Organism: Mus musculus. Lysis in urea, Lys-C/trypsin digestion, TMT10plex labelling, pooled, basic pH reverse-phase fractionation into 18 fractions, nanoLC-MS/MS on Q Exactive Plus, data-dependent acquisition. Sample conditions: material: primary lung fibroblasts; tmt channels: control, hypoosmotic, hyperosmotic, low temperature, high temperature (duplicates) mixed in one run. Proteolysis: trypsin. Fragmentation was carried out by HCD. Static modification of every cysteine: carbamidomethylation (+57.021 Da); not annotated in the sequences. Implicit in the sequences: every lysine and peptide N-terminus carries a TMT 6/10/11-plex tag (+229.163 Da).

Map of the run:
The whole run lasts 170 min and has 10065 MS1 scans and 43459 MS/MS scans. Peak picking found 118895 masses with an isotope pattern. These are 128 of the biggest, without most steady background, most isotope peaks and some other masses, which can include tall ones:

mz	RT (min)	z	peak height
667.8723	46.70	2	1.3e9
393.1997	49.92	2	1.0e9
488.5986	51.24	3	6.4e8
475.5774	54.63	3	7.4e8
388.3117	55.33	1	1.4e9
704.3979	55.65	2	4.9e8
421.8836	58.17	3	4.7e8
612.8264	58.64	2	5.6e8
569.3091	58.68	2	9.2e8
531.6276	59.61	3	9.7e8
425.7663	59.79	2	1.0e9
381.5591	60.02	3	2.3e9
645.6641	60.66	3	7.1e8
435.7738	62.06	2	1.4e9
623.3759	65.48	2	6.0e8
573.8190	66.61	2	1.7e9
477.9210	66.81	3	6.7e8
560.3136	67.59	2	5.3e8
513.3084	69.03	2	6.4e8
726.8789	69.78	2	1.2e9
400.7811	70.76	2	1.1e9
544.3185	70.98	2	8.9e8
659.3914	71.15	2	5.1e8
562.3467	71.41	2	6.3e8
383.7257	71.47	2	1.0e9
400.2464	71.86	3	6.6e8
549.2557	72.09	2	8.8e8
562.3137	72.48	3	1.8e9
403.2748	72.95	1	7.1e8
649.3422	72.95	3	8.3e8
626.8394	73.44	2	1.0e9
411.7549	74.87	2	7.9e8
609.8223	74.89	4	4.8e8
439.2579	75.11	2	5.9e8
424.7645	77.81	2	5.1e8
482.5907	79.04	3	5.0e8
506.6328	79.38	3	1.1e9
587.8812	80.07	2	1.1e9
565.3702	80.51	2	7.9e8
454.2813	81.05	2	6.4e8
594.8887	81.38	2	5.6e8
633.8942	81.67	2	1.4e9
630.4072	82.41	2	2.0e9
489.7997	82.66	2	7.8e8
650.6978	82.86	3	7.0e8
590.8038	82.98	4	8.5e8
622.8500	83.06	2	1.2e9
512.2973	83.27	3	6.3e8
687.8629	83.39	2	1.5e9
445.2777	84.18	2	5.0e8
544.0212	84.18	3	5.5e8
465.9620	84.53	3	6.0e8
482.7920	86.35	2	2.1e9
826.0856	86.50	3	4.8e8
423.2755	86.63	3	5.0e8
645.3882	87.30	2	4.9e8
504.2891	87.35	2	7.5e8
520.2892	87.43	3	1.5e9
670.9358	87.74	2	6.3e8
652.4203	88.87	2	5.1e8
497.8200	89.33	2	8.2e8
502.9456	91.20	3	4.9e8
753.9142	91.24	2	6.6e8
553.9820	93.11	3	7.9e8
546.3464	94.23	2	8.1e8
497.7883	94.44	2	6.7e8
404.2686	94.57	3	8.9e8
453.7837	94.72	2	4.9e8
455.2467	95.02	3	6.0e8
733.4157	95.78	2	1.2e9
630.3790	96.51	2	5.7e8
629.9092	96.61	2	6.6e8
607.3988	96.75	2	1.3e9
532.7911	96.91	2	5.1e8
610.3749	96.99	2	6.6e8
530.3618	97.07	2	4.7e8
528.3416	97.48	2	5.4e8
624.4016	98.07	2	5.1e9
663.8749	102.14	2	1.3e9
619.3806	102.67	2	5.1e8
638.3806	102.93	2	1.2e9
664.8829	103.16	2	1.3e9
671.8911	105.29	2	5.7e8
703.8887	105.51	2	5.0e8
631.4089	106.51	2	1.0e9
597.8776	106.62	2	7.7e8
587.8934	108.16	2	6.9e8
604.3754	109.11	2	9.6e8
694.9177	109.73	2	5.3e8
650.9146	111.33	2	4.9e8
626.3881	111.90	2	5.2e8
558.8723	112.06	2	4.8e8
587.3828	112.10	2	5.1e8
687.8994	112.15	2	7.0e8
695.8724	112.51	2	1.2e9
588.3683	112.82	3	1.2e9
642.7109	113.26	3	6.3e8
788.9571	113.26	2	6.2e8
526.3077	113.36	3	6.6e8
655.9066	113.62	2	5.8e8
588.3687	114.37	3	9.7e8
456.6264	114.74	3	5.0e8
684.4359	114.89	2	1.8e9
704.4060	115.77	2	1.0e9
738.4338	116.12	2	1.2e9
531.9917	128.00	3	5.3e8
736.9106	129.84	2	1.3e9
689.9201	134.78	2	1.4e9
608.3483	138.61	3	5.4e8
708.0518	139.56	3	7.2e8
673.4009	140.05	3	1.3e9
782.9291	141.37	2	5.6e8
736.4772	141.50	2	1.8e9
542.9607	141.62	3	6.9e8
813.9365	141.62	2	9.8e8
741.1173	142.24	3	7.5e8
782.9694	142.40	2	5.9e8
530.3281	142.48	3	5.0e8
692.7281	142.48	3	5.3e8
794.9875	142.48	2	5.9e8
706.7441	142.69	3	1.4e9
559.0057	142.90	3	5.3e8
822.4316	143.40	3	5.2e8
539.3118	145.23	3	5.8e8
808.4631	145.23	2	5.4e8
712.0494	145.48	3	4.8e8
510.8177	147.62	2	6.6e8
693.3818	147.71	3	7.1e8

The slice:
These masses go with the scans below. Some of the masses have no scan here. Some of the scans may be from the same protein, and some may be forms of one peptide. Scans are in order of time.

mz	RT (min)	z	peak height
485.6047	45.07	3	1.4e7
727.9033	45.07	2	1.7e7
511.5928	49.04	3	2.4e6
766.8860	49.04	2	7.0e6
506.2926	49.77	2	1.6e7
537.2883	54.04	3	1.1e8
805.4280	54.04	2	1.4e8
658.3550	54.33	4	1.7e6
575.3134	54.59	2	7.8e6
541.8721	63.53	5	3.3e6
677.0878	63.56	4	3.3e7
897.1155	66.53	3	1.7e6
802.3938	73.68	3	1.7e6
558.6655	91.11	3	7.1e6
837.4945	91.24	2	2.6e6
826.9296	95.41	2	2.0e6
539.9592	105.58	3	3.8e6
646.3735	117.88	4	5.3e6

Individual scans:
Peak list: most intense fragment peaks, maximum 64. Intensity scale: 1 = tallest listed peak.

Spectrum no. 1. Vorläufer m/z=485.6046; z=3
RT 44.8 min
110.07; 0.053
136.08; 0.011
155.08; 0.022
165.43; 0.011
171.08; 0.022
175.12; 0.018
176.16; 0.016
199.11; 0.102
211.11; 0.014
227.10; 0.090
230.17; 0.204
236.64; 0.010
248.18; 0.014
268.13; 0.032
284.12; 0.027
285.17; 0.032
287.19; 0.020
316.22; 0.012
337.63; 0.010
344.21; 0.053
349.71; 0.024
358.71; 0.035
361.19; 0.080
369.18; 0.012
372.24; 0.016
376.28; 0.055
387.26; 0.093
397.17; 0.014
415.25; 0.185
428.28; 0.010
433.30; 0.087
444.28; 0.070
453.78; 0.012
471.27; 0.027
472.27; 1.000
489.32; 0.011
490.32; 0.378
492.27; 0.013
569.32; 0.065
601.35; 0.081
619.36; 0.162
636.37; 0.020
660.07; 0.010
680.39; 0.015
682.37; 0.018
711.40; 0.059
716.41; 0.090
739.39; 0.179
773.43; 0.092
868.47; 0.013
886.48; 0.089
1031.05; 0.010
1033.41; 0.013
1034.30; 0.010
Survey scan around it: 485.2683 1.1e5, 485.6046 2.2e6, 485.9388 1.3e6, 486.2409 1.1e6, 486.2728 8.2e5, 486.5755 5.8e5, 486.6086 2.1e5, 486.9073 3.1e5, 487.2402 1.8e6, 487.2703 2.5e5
Matched peaks: 472.27 (b4), 490.32 (y3), 230.17 (intact tag), 415.25 (b3), 739.39 (b7), 619.36 (y4), 199.11 (int. PE-CO), 387.26 (a3), 773.43 (y6), 716.41 (y5), 227.10 (int. PE), 886.48 (y7), 433.30 (y2), 601.35 (y4-H2O), 444.28 (a4), 569.32 (b5), 711.40 (a7), 376.28 (y1), 344.21 (b2), 358.71 (y5^2), 268.13 (int. GPP(+15.99)), 284.12 (int. GPE), 349.71 (y5-H2O^2), 171.08 (int. P(+15.99)G), 155.08 (int. GP), 287.19 (b1), 682.37 (b6), 397.17 (int. P(+15.99)GPE), 211.11 (int. PP(+15.99)), 868.47 (y7-H2O), 492.27 (y8^2), 316.22 (a2)
Interpretation: GGAGPP(+15.99)GPEGGK - 0.90
Source protein: Collagen alpha-1(III) chain (Col3a1, P08121)

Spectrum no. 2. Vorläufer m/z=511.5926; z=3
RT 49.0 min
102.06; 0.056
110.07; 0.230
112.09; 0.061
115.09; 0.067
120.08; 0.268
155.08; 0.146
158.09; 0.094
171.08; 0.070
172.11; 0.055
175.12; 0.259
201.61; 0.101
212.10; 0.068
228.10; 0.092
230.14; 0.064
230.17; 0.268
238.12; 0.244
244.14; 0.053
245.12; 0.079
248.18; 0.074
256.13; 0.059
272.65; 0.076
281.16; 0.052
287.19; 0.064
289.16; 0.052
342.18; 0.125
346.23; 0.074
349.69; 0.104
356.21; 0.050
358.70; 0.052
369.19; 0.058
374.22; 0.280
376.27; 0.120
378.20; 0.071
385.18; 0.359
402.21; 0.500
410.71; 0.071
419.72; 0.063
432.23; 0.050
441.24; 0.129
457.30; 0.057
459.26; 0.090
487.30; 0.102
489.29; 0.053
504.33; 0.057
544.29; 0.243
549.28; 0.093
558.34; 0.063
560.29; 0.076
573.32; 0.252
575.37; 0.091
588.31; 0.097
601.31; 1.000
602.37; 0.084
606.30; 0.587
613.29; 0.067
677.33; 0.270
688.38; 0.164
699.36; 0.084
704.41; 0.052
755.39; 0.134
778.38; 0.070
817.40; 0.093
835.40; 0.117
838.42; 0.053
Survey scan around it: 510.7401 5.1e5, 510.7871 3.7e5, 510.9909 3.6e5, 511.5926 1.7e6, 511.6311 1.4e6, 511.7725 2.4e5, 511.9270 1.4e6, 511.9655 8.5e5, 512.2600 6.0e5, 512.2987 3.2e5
Matched peaks: 601.31 (b5), 606.30 (y6), 402.21 (y4), 385.18 (y4-NH3), 374.22 (b2), 677.33 (y7), 230.17 (intact tag), 120.08 (F immonium), 175.12 (y1), 573.32 (a5), 238.12 (int. PGT-H2O), 544.29 (b4), 155.08 (int. GP), 755.39 (b7), 835.40 (y9), 201.61 (y4^2), 158.09 (y1-NH3), 549.28 (y5), 817.40 (y9-H2O), 228.10 (int. P(+15.99)GG), 346.23 (a2), 171.08 (int. P(+15.99)G), 778.38 (y8), 212.10 (int. GGP), 287.19 (b1), 112.09 (R-NH3 immonium), 256.13 (int. PGT), 838.42 (b8-H2O), 289.16 (y3), 356.21 (b2-H2O)
Interpretation: GSP(+15.99)GGPGTAGFP(+15.99)GGR - 0.75; else other - 0.25
Source protein: Collagen alpha-1(III) chain (Col3a1, P08121), if the peptide is right

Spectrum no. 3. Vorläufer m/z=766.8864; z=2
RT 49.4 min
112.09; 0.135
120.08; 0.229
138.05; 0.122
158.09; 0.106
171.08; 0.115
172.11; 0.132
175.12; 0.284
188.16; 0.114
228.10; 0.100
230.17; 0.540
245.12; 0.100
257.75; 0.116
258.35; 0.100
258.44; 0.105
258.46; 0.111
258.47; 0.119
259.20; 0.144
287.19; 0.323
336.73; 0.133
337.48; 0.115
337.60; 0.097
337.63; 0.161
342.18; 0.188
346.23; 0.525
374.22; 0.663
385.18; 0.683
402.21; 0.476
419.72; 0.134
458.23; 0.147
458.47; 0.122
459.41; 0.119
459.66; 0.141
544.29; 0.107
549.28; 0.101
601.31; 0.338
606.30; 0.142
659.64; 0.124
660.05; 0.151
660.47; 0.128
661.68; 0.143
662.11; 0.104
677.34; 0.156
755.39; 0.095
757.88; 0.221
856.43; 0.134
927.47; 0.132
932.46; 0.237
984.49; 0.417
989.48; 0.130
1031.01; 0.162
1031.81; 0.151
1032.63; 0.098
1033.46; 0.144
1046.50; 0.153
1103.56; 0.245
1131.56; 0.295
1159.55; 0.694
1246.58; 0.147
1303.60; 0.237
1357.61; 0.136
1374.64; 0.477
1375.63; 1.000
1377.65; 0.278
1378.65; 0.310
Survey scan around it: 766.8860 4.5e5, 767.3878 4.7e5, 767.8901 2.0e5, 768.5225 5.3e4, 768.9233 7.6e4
Matched peaks: 1159.55 (y13), 385.18 (y4-NH3), 374.22 (b2), 230.17 (intact tag), 346.23 (a2), 402.21 (y4), 984.49 (b10), 601.31 (b5), 287.19 (b1), 1131.56 (b11), 175.12 (y1), 1103.56 (a11), 932.46 (y10), 120.08 (F immonium), 757.88 (p-H2O^2), 677.34 (y7), 1046.50 (y12), 1246.58 (y14), 259.20 (a1), 606.30 (y6), 112.09 (R-NH3 immonium), 856.43 (b8), 927.47 (b9), 989.48 (y11), 171.08 (int. P(+15.99)G), 544.29 (b4), 158.09 (y1-NH3), 549.28 (y5), 228.10 (int. P(+15.99)GG), 755.39 (b7)
Interpretation: GSP(+15.99)GGPGTAGFP(+15.99)GGR - 0.75; else other - 0.25
Source protein: Collagen alpha-1(III) chain (Col3a1, P08121), if the peptide is right

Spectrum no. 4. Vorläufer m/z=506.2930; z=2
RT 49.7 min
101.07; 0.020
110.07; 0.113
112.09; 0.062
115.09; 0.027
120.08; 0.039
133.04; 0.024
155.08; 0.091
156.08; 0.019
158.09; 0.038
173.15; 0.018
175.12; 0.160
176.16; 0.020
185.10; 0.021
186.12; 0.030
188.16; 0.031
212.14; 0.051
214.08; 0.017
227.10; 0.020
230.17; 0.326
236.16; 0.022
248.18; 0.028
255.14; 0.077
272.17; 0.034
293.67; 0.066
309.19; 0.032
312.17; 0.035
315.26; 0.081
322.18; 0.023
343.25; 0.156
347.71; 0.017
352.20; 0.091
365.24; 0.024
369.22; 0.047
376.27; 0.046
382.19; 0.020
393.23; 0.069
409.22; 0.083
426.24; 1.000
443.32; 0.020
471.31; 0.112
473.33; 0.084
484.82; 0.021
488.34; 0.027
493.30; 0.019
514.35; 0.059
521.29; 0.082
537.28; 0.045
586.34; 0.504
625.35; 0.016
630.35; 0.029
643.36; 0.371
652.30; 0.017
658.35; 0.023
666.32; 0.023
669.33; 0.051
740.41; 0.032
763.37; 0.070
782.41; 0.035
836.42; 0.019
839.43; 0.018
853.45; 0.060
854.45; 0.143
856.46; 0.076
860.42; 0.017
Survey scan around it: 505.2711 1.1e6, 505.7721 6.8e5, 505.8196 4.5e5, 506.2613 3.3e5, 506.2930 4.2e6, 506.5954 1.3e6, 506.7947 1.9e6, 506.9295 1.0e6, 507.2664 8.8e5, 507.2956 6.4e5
Matched peaks: 426.24 (y4), 586.34 (b3), 643.36 (b4), 230.17 (intact tag), 175.12 (y1), 343.25 (b1), 471.31 (b2), 352.20 (y3-NH3), 155.08 (int. GP), 409.22 (y4-NH3), 315.26 (a1), 255.14 (y2-NH3), 112.09 (R-NH3 immonium), 669.33 (y6), 369.22 (y3), 158.09 (y1-NH3), 272.17 (y2), 740.41 (b5), 443.32 (a2), 101.07 (Q immonium), 652.30 (y6-NH3), 625.35 (b4-H2O)
Interpretation: LQDGPPR - 0.99
Source protein: Smoothelin (Smtn, Q921U8)

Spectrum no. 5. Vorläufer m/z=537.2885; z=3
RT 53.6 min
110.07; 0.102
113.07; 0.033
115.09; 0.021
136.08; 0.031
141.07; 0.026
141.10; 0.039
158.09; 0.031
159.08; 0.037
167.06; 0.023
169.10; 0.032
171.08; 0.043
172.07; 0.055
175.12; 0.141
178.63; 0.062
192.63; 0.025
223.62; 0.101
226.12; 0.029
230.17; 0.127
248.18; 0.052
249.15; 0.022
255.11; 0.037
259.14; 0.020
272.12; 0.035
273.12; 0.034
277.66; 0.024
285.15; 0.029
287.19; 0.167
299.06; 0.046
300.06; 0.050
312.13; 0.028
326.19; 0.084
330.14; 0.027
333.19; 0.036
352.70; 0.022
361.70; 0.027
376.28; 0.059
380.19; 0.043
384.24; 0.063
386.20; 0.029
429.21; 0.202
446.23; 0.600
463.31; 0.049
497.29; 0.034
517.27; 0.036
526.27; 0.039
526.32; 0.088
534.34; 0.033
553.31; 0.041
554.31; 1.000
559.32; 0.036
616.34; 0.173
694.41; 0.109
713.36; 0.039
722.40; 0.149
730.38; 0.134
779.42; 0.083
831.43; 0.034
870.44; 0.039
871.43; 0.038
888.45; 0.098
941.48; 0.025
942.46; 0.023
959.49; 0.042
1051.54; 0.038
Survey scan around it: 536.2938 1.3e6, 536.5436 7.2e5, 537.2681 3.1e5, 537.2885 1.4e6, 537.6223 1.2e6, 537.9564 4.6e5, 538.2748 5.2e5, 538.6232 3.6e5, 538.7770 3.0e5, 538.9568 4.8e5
Matched peaks: 554.31 (b4), 446.23 (y4), 429.21 (y4-NH3), 616.34 (y6), 287.19 (b1), 722.40 (b6), 175.12 (y1), 730.38 (y7), 230.17 (intact tag), 694.41 (a6), 223.62 (y4^2), 888.45 (y9), 526.32 (a4), 779.42 (b7), 384.24 (b2), 172.07 (int. NG), 171.08 (int. P(+15.99)G), 959.49 (y10), 141.10 (int. PA-CO), 713.36 (y7-NH3), 870.44 (y9-H2O), 1051.54 (b10), 871.43 (y9-NH3), 159.08 (int. GT), 255.11 (int. GTN-H2O), 333.19 (y3), 559.32 (y5), 272.12 (int. P(+15.99)GT), 831.43 (y8), 273.12 (int. GTN), 497.29 (b3), 169.10 (int. PA), 158.09 (y1-NH3), 386.20 (int. TNGI), 285.15 (int. NGI), 226.12 (int. GPA), 330.14 (int. GTNG), 141.07 (int. GT-H2O), 941.48 (y10-H2O), 942.46 (y10-NH3), 259.14 (y2-NH3)
Interpretation: GPP(+15.99)GPAGTNGIP(+15.99)GTR - 0.90
Source protein: Collagen alpha-1(III) chain (Col3a1, P08121)

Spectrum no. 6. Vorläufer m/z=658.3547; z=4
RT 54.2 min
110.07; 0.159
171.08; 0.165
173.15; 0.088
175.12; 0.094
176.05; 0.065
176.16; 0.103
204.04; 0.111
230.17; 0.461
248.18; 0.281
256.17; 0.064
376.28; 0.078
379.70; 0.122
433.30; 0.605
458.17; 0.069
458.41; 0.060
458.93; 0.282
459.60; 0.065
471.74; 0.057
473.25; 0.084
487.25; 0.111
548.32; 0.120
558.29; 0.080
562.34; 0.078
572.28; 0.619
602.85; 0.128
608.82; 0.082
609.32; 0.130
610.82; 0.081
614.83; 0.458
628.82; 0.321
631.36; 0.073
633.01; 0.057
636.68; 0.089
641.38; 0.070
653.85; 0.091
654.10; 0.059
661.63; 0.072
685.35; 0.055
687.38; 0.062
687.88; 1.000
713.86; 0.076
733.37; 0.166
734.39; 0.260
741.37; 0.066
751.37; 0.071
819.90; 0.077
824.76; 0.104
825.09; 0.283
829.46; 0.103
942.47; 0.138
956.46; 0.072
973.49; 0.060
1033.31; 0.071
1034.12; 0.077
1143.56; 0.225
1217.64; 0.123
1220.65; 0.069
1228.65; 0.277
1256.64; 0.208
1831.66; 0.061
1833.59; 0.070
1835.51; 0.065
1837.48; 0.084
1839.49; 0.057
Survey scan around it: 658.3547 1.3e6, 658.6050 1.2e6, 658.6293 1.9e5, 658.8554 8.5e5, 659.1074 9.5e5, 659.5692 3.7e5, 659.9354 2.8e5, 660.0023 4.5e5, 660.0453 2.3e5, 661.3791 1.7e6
Matched peaks: 687.88 (y9^2), 572.28 (b10^2), 433.30 (y2), 230.17 (intact tag), 628.82 (b11^2), 458.93 (y9^3), 1228.65 (a11), 734.39 (y5), 1143.56 (b10), 1256.64 (b11), 733.37 (b18^3), 171.08 (int. P(+15.99)G), 602.85 (y7^2), 379.70 (b5^2), 548.32 (y3), 487.25 (b8^2), 829.46 (y12^2), 653.85 (p-H2O^4), 376.28 (y1), 713.86 (b13^2), 631.36 (y8^2), 956.46 (b8-NH3), 641.38 (int. P(+15.99)GP(+15.99)K), 741.37 (b5-NH3), 973.49 (b8), 654.10 (p-NH3^4), 633.01 (b15^3), 685.35 (b12^2)
Interpretation: GERGEAGSP(+15.99)GIP(+15.99)GP(+15.99)KGEDGK - 0.75; else other - 0.25
Source protein: Collagen alpha-1(III) chain (Col3a1, P08121), if the peptide is right

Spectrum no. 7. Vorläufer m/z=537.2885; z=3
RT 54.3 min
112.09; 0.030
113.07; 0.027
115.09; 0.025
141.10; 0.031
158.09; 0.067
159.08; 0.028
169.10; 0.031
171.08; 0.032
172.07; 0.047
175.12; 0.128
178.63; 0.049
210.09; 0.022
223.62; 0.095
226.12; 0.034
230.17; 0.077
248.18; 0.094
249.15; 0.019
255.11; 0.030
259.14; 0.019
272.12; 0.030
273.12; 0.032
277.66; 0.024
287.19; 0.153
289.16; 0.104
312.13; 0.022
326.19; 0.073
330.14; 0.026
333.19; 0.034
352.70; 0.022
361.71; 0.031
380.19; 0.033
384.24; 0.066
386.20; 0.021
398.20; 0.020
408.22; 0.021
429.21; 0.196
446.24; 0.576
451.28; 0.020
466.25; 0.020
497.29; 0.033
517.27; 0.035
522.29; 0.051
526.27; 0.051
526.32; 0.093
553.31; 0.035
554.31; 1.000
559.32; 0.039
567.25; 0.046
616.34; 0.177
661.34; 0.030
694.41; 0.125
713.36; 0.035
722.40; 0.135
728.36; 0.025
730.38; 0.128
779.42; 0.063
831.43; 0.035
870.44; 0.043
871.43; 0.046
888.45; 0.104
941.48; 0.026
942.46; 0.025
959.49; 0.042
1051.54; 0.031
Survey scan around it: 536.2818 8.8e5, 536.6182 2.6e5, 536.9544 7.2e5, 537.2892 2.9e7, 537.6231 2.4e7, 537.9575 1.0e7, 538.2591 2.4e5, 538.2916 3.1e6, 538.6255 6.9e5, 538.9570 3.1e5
Same precursor as scan 5. Shared peaks include that scan's y4, y4^2, y5, y6, y7, y8, y9 and y10.
Matched peaks: 554.31 (b4), 446.24 (y4), 429.21 (y4-NH3), 616.34 (y6), 287.19 (b1), 722.40 (b6), 730.38 (y7), 175.12 (y1), 694.41 (a6), 888.45 (y9), 223.62 (y4^2), 526.32 (a4), 230.17 (intact tag), 158.09 (y1-NH3), 384.24 (b2), 779.42 (b7), 172.07 (int. NG), 871.43 (y9-NH3), 870.44 (y9-H2O), 959.49 (y10), 559.32 (y5), 713.36 (y7-NH3), 831.43 (y8), 226.12 (int. GPA), 333.19 (y3), 497.29 (b3), 171.08 (int. P(+15.99)G), 273.12 (int. GTN), 169.10 (int. PA), 1051.54 (b10), 141.10 (int. PA-CO), 112.09 (R-NH3 immonium), 255.11 (int. GTN-H2O), 272.12 (int. P(+15.99)GT), 159.08 (int. GT), 330.14 (int. GTNG), 941.48 (y10-H2O), 942.46 (y10-NH3), 386.20 (int. TNGI), 398.20 (int. NGIP(+15.99)), 259.14 (y2-NH3)
Interpretation: GPP(+15.99)GPAGTNGIP(+15.99)GTR - 0.90
Source protein: Collagen alpha-1(III) chain (Col3a1, P08121)

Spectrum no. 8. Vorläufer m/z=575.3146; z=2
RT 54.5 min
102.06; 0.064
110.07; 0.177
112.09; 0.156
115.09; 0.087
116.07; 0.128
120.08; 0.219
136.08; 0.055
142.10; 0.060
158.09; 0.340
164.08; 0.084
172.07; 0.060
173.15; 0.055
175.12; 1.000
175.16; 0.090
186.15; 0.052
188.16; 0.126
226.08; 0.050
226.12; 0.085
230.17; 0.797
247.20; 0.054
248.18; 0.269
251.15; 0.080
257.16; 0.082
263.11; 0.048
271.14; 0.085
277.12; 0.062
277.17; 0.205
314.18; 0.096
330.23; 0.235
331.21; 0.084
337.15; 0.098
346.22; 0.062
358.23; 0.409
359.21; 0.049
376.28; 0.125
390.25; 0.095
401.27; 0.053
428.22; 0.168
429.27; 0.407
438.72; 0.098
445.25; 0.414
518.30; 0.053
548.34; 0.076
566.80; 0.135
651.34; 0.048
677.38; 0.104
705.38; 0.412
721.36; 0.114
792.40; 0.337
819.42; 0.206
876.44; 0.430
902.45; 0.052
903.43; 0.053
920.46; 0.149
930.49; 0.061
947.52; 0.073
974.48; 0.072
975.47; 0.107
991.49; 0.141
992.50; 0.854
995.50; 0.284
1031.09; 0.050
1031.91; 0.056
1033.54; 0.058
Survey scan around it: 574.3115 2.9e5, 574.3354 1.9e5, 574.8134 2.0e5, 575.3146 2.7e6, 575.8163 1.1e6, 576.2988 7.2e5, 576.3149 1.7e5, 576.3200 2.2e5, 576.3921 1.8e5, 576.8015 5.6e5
Matched peaks: 175.12 (y1), 230.17 (intact tag), 876.44 (b6), 445.25 (y4), 705.38 (b4), 358.23 (b1), 429.27 (b2), 158.09 (y1-NH3), 792.40 (y7), 330.23 (a1), 120.08 (F immonium), 819.42 (b5), 428.22 (y4-NH3), 112.09 (R-NH3 immonium), 566.80 (p-NH3^2), 721.36 (y6), 677.38 (a4), 314.18 (y3-NH3), 271.14 (int. NGV), 331.21 (y3), 257.16 (y2-NH3), 548.34 (a3), 102.06 (E immonium), 277.12 (int. FE), 172.07 (int. NG), 401.27 (a2)
Interpretation: QAFENGVR - 0.99
Source protein: Proprotein convertase subtilisin/kexin type 5 (Pcsk5, Q04592)

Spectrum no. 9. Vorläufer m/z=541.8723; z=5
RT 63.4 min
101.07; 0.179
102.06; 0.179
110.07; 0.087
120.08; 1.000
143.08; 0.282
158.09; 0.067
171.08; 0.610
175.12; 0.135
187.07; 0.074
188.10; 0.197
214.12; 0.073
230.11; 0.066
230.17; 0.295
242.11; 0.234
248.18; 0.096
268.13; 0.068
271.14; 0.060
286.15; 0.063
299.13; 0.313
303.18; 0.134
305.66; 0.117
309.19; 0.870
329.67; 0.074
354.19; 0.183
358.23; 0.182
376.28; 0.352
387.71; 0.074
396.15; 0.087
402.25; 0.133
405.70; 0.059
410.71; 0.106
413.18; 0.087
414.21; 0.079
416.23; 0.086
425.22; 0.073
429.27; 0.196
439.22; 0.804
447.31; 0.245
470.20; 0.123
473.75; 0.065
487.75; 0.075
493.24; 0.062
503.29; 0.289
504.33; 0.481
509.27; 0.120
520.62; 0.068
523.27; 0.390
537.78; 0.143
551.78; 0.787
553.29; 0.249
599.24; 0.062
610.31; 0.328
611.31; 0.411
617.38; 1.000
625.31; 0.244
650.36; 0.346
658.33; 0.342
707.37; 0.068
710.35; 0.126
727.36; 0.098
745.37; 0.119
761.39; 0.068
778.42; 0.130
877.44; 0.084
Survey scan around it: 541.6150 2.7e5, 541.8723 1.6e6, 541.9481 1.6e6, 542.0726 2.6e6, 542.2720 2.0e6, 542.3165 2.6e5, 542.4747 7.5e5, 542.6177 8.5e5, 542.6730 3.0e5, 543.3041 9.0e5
Matched peaks: 120.08 (F immonium), 617.38 (y4), 309.19 (y4^2), 439.22 (b7^2), 551.78 (b10^2), 171.08 (int. P(+15.99)G), 504.33 (y3), 523.27 (b9^2), 376.28 (y1), 610.31 (b4), 299.13 (int. P(+15.99)GQ), 230.17 (intact tag), 143.08 (int. P(+15.99)G-CO), 553.29 (b3), 447.31 (y2), 625.31 (b11^2), 242.11 (int. P(+15.99)GA), 354.19 (b5^2), 101.07 (Q immonium), 102.06 (E immonium), 710.35 (b13^2), 470.20 (int. P(+15.99)GQNG), 305.66 (b4^2), 410.71 (b6^2), 110.07 (H immonium), 413.18 (int. P(+15.99)GQN), 416.23 (b2), 877.44 (b7), 487.75 (b8^2), 187.07 (int. GE), 707.37 (b5), 268.13 (int. GPP(+15.99)), 493.24 (int. PP(+15.99)GPAG), 599.24 (int. P(+15.99)GQNGE)
Interpretation: GEHGPP(+15.99)GPAGFP(+15.99)GAP(+15.99)GQNGEP(+15.99)GAK - 0.75; else other - 0.25
Source protein: Collagen alpha-1(III) chain (Col3a1, P08121), if the peptide is right

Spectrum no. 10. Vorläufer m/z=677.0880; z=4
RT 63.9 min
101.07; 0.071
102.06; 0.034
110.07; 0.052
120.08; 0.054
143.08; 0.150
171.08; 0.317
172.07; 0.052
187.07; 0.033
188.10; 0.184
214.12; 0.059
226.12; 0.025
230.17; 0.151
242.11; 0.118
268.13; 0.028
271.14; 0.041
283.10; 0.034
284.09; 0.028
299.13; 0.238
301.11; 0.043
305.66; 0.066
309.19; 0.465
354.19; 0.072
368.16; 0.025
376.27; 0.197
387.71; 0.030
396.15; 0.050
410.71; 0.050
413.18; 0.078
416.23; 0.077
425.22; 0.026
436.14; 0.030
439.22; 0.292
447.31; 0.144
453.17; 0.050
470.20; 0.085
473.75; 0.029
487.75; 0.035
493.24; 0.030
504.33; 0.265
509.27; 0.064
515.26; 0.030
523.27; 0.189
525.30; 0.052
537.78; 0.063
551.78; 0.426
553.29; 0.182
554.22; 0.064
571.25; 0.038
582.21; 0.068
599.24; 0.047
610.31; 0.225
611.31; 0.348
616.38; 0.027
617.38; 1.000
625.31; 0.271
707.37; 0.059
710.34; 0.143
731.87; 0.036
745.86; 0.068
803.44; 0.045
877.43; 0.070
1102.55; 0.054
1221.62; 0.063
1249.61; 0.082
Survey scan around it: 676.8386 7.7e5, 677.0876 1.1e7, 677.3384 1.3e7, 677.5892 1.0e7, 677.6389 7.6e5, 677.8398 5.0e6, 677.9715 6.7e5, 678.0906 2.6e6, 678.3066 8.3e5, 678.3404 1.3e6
Matched peaks: 617.38 (y4), 309.19 (y4^2), 551.78 (b10^2), 171.08 (int. P(+15.99)G), 439.22 (b7^2), 625.31 (b11^2), 504.33 (y3), 299.13 (int. P(+15.99)GQ), 610.31 (b4), 376.27 (y1), 523.27 (b9^2), 553.29 (b3), 230.17 (intact tag), 143.08 (int. P(+15.99)G-CO), 447.31 (y2), 710.34 (b13^2), 242.11 (int. P(+15.99)GA), 470.20 (int. P(+15.99)GQNG), 1249.61 (b11), 413.18 (int. P(+15.99)GQN), 416.23 (b2), 354.19 (b5^2), 101.07 (Q immonium), 877.43 (b7), 745.86 (b14^2), 305.66 (b4^2), 1221.62 (a11), 707.37 (b5), 1102.55 (b10), 120.08 (F immonium), 172.07 (int. NG), 110.07 (H immonium), 525.30 (a3), 410.71 (b6^2), 599.24 (int. P(+15.99)GQNGE), 803.44 (y6), 301.11 (int. NGE), 487.75 (b8^2), 283.10 (int. NGE-H2O), 102.06 (E immonium), 187.07 (int. GE), 493.24 (int. PP(+15.99)GPAG), 268.13 (int. GPP(+15.99)), 226.12 (int. GPA)
Interpretation: GEHGPP(+15.99)GPAGFP(+15.99)GAP(+15.99)GQNGEP(+15.99)GAK - 0.75; else other - 0.25
Source protein: Collagen alpha-1(III) chain (Col3a1, P08121), if the peptide is right

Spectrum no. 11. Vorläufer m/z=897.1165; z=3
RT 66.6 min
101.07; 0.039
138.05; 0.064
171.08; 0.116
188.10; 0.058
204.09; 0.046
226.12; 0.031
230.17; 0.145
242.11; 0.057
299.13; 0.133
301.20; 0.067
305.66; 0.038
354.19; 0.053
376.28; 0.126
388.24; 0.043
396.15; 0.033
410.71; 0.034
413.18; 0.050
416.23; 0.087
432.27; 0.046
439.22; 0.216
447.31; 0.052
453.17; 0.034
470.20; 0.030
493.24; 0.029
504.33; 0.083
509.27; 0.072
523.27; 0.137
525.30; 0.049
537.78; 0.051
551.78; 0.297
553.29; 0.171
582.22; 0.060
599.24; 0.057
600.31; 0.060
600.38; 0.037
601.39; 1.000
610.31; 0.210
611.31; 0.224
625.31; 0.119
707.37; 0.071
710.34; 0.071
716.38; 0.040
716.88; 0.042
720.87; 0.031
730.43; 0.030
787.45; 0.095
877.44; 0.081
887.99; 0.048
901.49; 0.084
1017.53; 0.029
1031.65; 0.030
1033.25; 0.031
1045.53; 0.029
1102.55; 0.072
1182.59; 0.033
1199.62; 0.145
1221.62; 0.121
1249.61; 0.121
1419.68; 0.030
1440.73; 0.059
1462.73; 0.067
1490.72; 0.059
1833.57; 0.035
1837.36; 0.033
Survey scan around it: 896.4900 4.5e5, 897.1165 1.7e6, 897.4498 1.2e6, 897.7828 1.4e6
Matched peaks: 601.39 (y4), 551.78 (b10^2), 439.22 (b7^2), 610.31 (b4), 553.29 (b3), 230.17 (intact tag), 1199.62 (y10), 523.27 (b9^2), 299.13 (int. P(+15.99)GQ), 376.28 (y1), 1249.61 (b11), 1221.62 (a11), 625.31 (b11^2), 171.08 (int. P(+15.99)G), 787.45 (y6), 416.23 (b2), 901.49 (y7), 504.33 (y3), 877.44 (b7), 1102.55 (b10), 710.34 (b13^2), 707.37 (b5), 301.20 (y4^2), 1462.73 (a14), 600.31 (y10^2), 1490.72 (b14), 1440.73 (y13), 242.11 (int. P(+15.99)GA), 599.24 (int. P(+15.99)GQNGE), 354.19 (b5^2), 447.31 (y2), 413.18 (int. P(+15.99)GQN), 525.30 (a3), 388.24 (a2), 101.07 (Q immonium), 305.66 (b4^2), 410.71 (b6^2), 1182.59 (y10-NH3), 226.12 (int. GPA), 720.87 (y13^2), 730.43 (y5), 470.20 (int. P(+15.99)GQNG), 1419.68 (b13), 493.24 (int. PP(+15.99)GPAG), 1017.53 (a9), 1045.53 (b9)
Interpretation: GEHGPP(+15.99)GPAGFP(+15.99)GAP(+15.99)GQNGEPGAK - 0.75; else other - 0.25
Source protein: Collagen alpha-1(III) chain (Col3a1, P08121), if the peptide is right

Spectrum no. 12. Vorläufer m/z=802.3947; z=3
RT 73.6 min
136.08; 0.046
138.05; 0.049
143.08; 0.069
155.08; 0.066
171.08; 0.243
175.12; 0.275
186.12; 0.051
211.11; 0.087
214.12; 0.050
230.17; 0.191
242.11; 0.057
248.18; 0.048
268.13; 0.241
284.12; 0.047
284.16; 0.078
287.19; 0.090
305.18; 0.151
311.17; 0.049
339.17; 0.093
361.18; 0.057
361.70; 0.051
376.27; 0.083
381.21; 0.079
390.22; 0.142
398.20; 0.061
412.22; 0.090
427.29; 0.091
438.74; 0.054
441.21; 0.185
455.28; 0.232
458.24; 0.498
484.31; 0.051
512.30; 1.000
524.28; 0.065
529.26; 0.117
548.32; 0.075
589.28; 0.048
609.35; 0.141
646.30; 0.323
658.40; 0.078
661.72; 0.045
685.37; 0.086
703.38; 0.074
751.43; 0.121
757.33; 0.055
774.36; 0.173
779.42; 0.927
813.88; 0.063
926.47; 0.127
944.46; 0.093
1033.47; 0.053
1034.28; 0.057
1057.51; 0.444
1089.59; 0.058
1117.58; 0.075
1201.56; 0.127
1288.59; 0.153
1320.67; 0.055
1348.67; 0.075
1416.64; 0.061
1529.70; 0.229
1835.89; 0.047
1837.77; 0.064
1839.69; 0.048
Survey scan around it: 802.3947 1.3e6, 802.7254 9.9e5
Matched peaks: 512.30 (b4), 779.42 (b7), 458.24 (y4), 1057.51 (y10), 646.30 (y6), 175.12 (y1), 171.08 (int. P(+15.99)G), 268.13 (int. GPP(+15.99)), 455.28 (b3), 1529.70 (y16), 230.17 (intact tag), 441.21 (y4-NH3), 774.36 (y7), 1288.59 (y13), 609.35 (b5), 1201.56 (y12), 751.43 (a7), 529.26 (y10^2), 944.46 (y9), 339.17 (int. AGPP(+15.99)), 427.29 (a3), 287.19 (b1), 412.22 (int. P(+15.99)GLQ), 211.11 (int. PP(+15.99)), 284.16 (int. P(+15.99)GL), 1348.67 (b14), 1117.58 (b11), 143.08 (int. P(+15.99)G-CO), 155.08 (int. GP), 813.88 (y17^2), 1416.64 (y15), 1089.59 (a11), 242.11 (int. P(+15.99)GA), 361.18 (y3), 1320.67 (a14), 757.33 (y7-NH3), 484.31 (a4), 589.28 (y5), 284.12 (int. PGE)
Interpretation: GPAGPP(+15.99)GPP(+15.99)GASGSP(+15.99)GLQGMPGER - 0.75; else other - 0.25
Source protein: Collagen alpha-1(III) chain (Col3a1, P08121), if the peptide is right

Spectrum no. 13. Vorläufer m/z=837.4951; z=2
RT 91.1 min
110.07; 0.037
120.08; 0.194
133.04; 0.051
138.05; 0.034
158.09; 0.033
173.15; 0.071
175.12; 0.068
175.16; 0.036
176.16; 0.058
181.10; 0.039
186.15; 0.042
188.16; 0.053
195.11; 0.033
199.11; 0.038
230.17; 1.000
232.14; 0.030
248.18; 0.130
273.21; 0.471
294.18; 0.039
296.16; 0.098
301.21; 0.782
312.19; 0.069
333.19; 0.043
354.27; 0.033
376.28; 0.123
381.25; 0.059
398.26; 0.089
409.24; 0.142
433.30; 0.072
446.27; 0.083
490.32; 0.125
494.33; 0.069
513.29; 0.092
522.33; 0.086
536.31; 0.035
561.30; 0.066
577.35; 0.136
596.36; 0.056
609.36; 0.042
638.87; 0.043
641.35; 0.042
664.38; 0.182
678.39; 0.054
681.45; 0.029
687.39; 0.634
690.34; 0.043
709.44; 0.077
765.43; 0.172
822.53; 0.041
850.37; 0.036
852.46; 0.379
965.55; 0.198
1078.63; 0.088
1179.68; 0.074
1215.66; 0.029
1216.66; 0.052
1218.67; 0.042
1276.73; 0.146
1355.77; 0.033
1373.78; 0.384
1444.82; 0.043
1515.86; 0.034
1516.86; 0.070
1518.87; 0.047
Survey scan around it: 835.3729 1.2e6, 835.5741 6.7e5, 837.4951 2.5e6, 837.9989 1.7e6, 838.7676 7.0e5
Matched peaks: 230.17 (intact tag), 301.21 (b1), 687.39 (y12^2), 273.21 (a1), 1373.78 (y12), 852.46 (y7), 965.55 (y8), 664.38 (y5), 765.43 (y6), 1276.73 (y11), 409.24 (int. PPTL), 577.35 (y4), 490.32 (y3), 376.28 (y1), 296.16 (int. PPT), 398.26 (b2), 1078.63 (y9), 522.33 (int. PPTLL), 709.44 (b5), 1179.68 (y10), 433.30 (y2), 312.19 (int. PTL), 596.36 (b4), 678.39 (y12-H2O^2), 638.87 (y11^2), 609.36 (int. PPTLLS), 822.53 (b6), 294.18 (int. PTL-H2O), 181.10 (int. PT-H2O), 199.11 (int. PT), 1355.77 (y12-H2O), 195.11 (int. PP), 681.45 (a5)
Interpretation: APPTLLSTSSGGK - 0.99
Source protein: Smoothelin (Smtn, Q921U8)

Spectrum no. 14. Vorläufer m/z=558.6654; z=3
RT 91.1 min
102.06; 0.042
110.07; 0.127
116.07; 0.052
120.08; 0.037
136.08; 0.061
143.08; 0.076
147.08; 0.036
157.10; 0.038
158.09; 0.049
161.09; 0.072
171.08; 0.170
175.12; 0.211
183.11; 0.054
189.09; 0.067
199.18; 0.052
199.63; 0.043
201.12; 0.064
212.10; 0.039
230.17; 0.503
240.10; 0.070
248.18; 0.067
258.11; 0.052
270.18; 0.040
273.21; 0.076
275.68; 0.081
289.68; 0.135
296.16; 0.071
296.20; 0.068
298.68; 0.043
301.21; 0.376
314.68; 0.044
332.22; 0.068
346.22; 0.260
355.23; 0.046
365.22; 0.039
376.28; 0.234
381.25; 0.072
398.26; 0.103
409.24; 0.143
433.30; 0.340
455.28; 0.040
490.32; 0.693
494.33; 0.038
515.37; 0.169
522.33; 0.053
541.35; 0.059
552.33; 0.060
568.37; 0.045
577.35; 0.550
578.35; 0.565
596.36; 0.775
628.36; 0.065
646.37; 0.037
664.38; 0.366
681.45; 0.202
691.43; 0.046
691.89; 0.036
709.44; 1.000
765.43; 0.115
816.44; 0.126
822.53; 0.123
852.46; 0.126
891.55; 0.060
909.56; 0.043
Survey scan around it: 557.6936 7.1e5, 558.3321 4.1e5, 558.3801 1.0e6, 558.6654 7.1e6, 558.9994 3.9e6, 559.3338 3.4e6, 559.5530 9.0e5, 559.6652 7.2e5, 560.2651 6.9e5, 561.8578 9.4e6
The same neutral mass as scan 13, at another charge and at about the same time. The peaks in common include that scan's b6, y1, y2, y3, y4, y5, y6 and y7.
Matched peaks: 709.44 (b5), 596.36 (b4), 490.32 (y3), 578.35 (b4-H2O), 577.35 (y4), 230.17 (intact tag), 301.21 (b1), 664.38 (y5), 433.30 (y2), 376.28 (y1), 681.45 (a5), 171.08 (int. ST-H2O), 409.24 (int. PPTL), 852.46 (y7), 822.53 (b6), 765.43 (y6), 398.26 (b2), 273.21 (a1), 161.09 (int. ST-CO), 296.16 (int. PPT), 189.09 (int. ST), 201.12 (int. LS), 891.55 (b7-H2O), 183.11 (int. LS-H2O), 522.33 (int. PPTLL), 691.43 (b5-H2O), 568.37 (a4), 909.56 (b7), 646.37 (y5-H2O)
Interpretation: APPTLLSTSSGGK - 0.99
Source protein: Smoothelin (Smtn, Q921U8)

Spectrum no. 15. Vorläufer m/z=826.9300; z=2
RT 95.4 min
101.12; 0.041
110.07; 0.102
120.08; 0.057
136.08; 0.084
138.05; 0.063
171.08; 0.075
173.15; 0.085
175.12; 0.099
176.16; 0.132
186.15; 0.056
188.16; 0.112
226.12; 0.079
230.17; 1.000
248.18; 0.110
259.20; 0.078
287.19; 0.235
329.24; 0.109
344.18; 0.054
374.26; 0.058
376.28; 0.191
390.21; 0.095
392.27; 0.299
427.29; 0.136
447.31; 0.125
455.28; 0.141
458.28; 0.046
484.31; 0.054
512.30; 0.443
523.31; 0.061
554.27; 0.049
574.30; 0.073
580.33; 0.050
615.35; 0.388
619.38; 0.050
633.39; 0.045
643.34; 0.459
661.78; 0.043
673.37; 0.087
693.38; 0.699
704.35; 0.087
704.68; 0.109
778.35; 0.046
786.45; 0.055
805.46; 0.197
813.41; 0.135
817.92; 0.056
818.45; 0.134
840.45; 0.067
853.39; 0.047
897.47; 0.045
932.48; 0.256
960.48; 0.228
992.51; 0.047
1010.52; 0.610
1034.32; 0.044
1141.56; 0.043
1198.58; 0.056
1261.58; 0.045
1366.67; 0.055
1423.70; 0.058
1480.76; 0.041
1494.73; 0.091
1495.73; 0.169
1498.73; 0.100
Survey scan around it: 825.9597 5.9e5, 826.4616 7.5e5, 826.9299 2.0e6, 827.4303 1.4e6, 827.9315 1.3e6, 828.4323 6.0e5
Matched peaks: 230.17 (intact tag), 693.38 (y4), 1010.52 (y7), 643.34 (b5), 512.30 (b4), 615.35 (a5), 932.48 (a8), 287.19 (b1), 960.48 (b8), 376.28 (y1), 455.28 (b3), 427.29 (a3), 813.41 (b7), 226.12 (int. PAG), 259.20 (a1), 171.08 (int. P(+15.99)G), 840.45 (y5), 523.31 (y2), 120.08 (F immonium), 817.92 (p-H2O^2), 1198.58 (y9), 1366.67 (y11), 484.31 (a4), 580.33 (y3), 897.47 (y6), 1141.56 (y8)
Interpretation: GPAGMP(+15.99)GFP(+15.99)GM(+15.99)K - 0.90
Source protein: Collagen alpha-1(III) chain (Col3a1, P08121)

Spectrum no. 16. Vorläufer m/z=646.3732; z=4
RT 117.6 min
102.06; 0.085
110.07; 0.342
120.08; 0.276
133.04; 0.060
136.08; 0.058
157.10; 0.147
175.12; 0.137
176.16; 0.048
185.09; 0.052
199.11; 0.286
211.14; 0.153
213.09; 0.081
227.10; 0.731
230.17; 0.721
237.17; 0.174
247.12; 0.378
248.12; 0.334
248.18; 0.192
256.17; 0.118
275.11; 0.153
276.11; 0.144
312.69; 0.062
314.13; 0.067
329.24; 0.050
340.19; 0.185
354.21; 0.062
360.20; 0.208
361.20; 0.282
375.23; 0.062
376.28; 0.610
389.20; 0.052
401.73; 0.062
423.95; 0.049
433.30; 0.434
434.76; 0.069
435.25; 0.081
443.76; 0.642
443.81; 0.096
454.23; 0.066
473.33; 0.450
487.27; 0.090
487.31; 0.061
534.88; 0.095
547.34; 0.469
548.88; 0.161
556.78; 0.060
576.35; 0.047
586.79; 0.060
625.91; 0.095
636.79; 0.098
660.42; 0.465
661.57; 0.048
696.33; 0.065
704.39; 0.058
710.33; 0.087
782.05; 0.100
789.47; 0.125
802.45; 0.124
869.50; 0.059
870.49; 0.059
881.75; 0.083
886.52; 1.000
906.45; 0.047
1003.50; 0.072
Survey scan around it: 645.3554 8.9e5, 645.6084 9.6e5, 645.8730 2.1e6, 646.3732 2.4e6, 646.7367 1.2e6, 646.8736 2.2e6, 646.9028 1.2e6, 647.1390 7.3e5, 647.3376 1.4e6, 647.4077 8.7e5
Matched peaks: 230.17 (intact tag), 548.88 (b6^2), 175.12 (y1), 443.81 (b4^2), 625.91 (b8^2), 102.06 (E immonium), 1003.50 (y9), 375.23 (y3), 704.39 (y6), 329.24 (b1), 906.45 (y8)
Interpretation: VISKPLPGPTEPSDTLDSIR via the M+2 peak - 0.90
Source protein: Smoothelin (Smtn, Q921U8)

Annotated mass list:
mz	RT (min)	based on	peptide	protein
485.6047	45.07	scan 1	GGAGPP(+15.99)GPEGGK	Col3a1
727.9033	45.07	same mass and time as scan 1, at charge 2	GGAGPP(+15.99)GPEGGK	Col3a1
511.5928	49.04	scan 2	GSP(+15.99)GGPGTAGFP(+15.99)GGR (uncertain)	Col3a1, if the peptide is right
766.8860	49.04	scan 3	GSP(+15.99)GGPGTAGFP(+15.99)GGR (uncertain)	Col3a1, if the peptide is right
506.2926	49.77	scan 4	LQDGPPR	Smtn
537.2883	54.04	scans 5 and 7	GPP(+15.99)GPAGTNGIP(+15.99)GTR	Col3a1
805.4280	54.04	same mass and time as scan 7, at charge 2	GPP(+15.99)GPAGTNGIP(+15.99)GTR	Col3a1
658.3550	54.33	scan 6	GERGEAGSP(+15.99)GIP(+15.99)GP(+15.99)KGEDGK (uncertain)	Col3a1, if the peptide is right
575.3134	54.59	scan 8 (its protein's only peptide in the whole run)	QAFENGVR	Pcsk5 (rests on one peptide)
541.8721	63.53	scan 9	GEHGPP(+15.99)GPAGFP(+15.99)GAP(+15.99)GQNGEP(+15.99)GAK (uncertain)	Col3a1, if the peptide is right
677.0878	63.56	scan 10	GEHGPP(+15.99)GPAGFP(+15.99)GAP(+15.99)GQNGEP(+15.99)GAK (uncertain)	Col3a1, if the peptide is right
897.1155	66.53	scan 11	GEHGPP(+15.99)GPAGFP(+15.99)GAP(+15.99)GQNGEPGAK (uncertain)	Col3a1, if the peptide is right
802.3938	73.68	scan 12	GPAGPP(+15.99)GPP(+15.99)GASGSP(+15.99)GLQGMPGER (uncertain)	Col3a1, if the peptide is right
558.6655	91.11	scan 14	APPTLLSTSSGGK	Smtn
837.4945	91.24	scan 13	APPTLLSTSSGGK	Smtn
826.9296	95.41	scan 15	GPAGMP(+15.99)GFP(+15.99)GM(+15.99)K	Col3a1
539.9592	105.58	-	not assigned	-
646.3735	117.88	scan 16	VISKPLPGPTEPSDTLDSIR via the M+2 peak	Smtn

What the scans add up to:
- Scans 1, 5, 7 and 15: 3 peptides of Collagen alpha-1(III) chain (Col3a1, P08121). These scans cover residues 251-262, 413-427 and 695-706 of its 1464 residues. Scans 2, 3, 6, 9, 10, 11 and 12 may belong here too.
- Scans 4, 13, 14 and 16: 3 peptides of Smoothelin (Smtn, Q921U8). These scans cover residues 261-280, 346-352 and 492-504 of its 923 residues.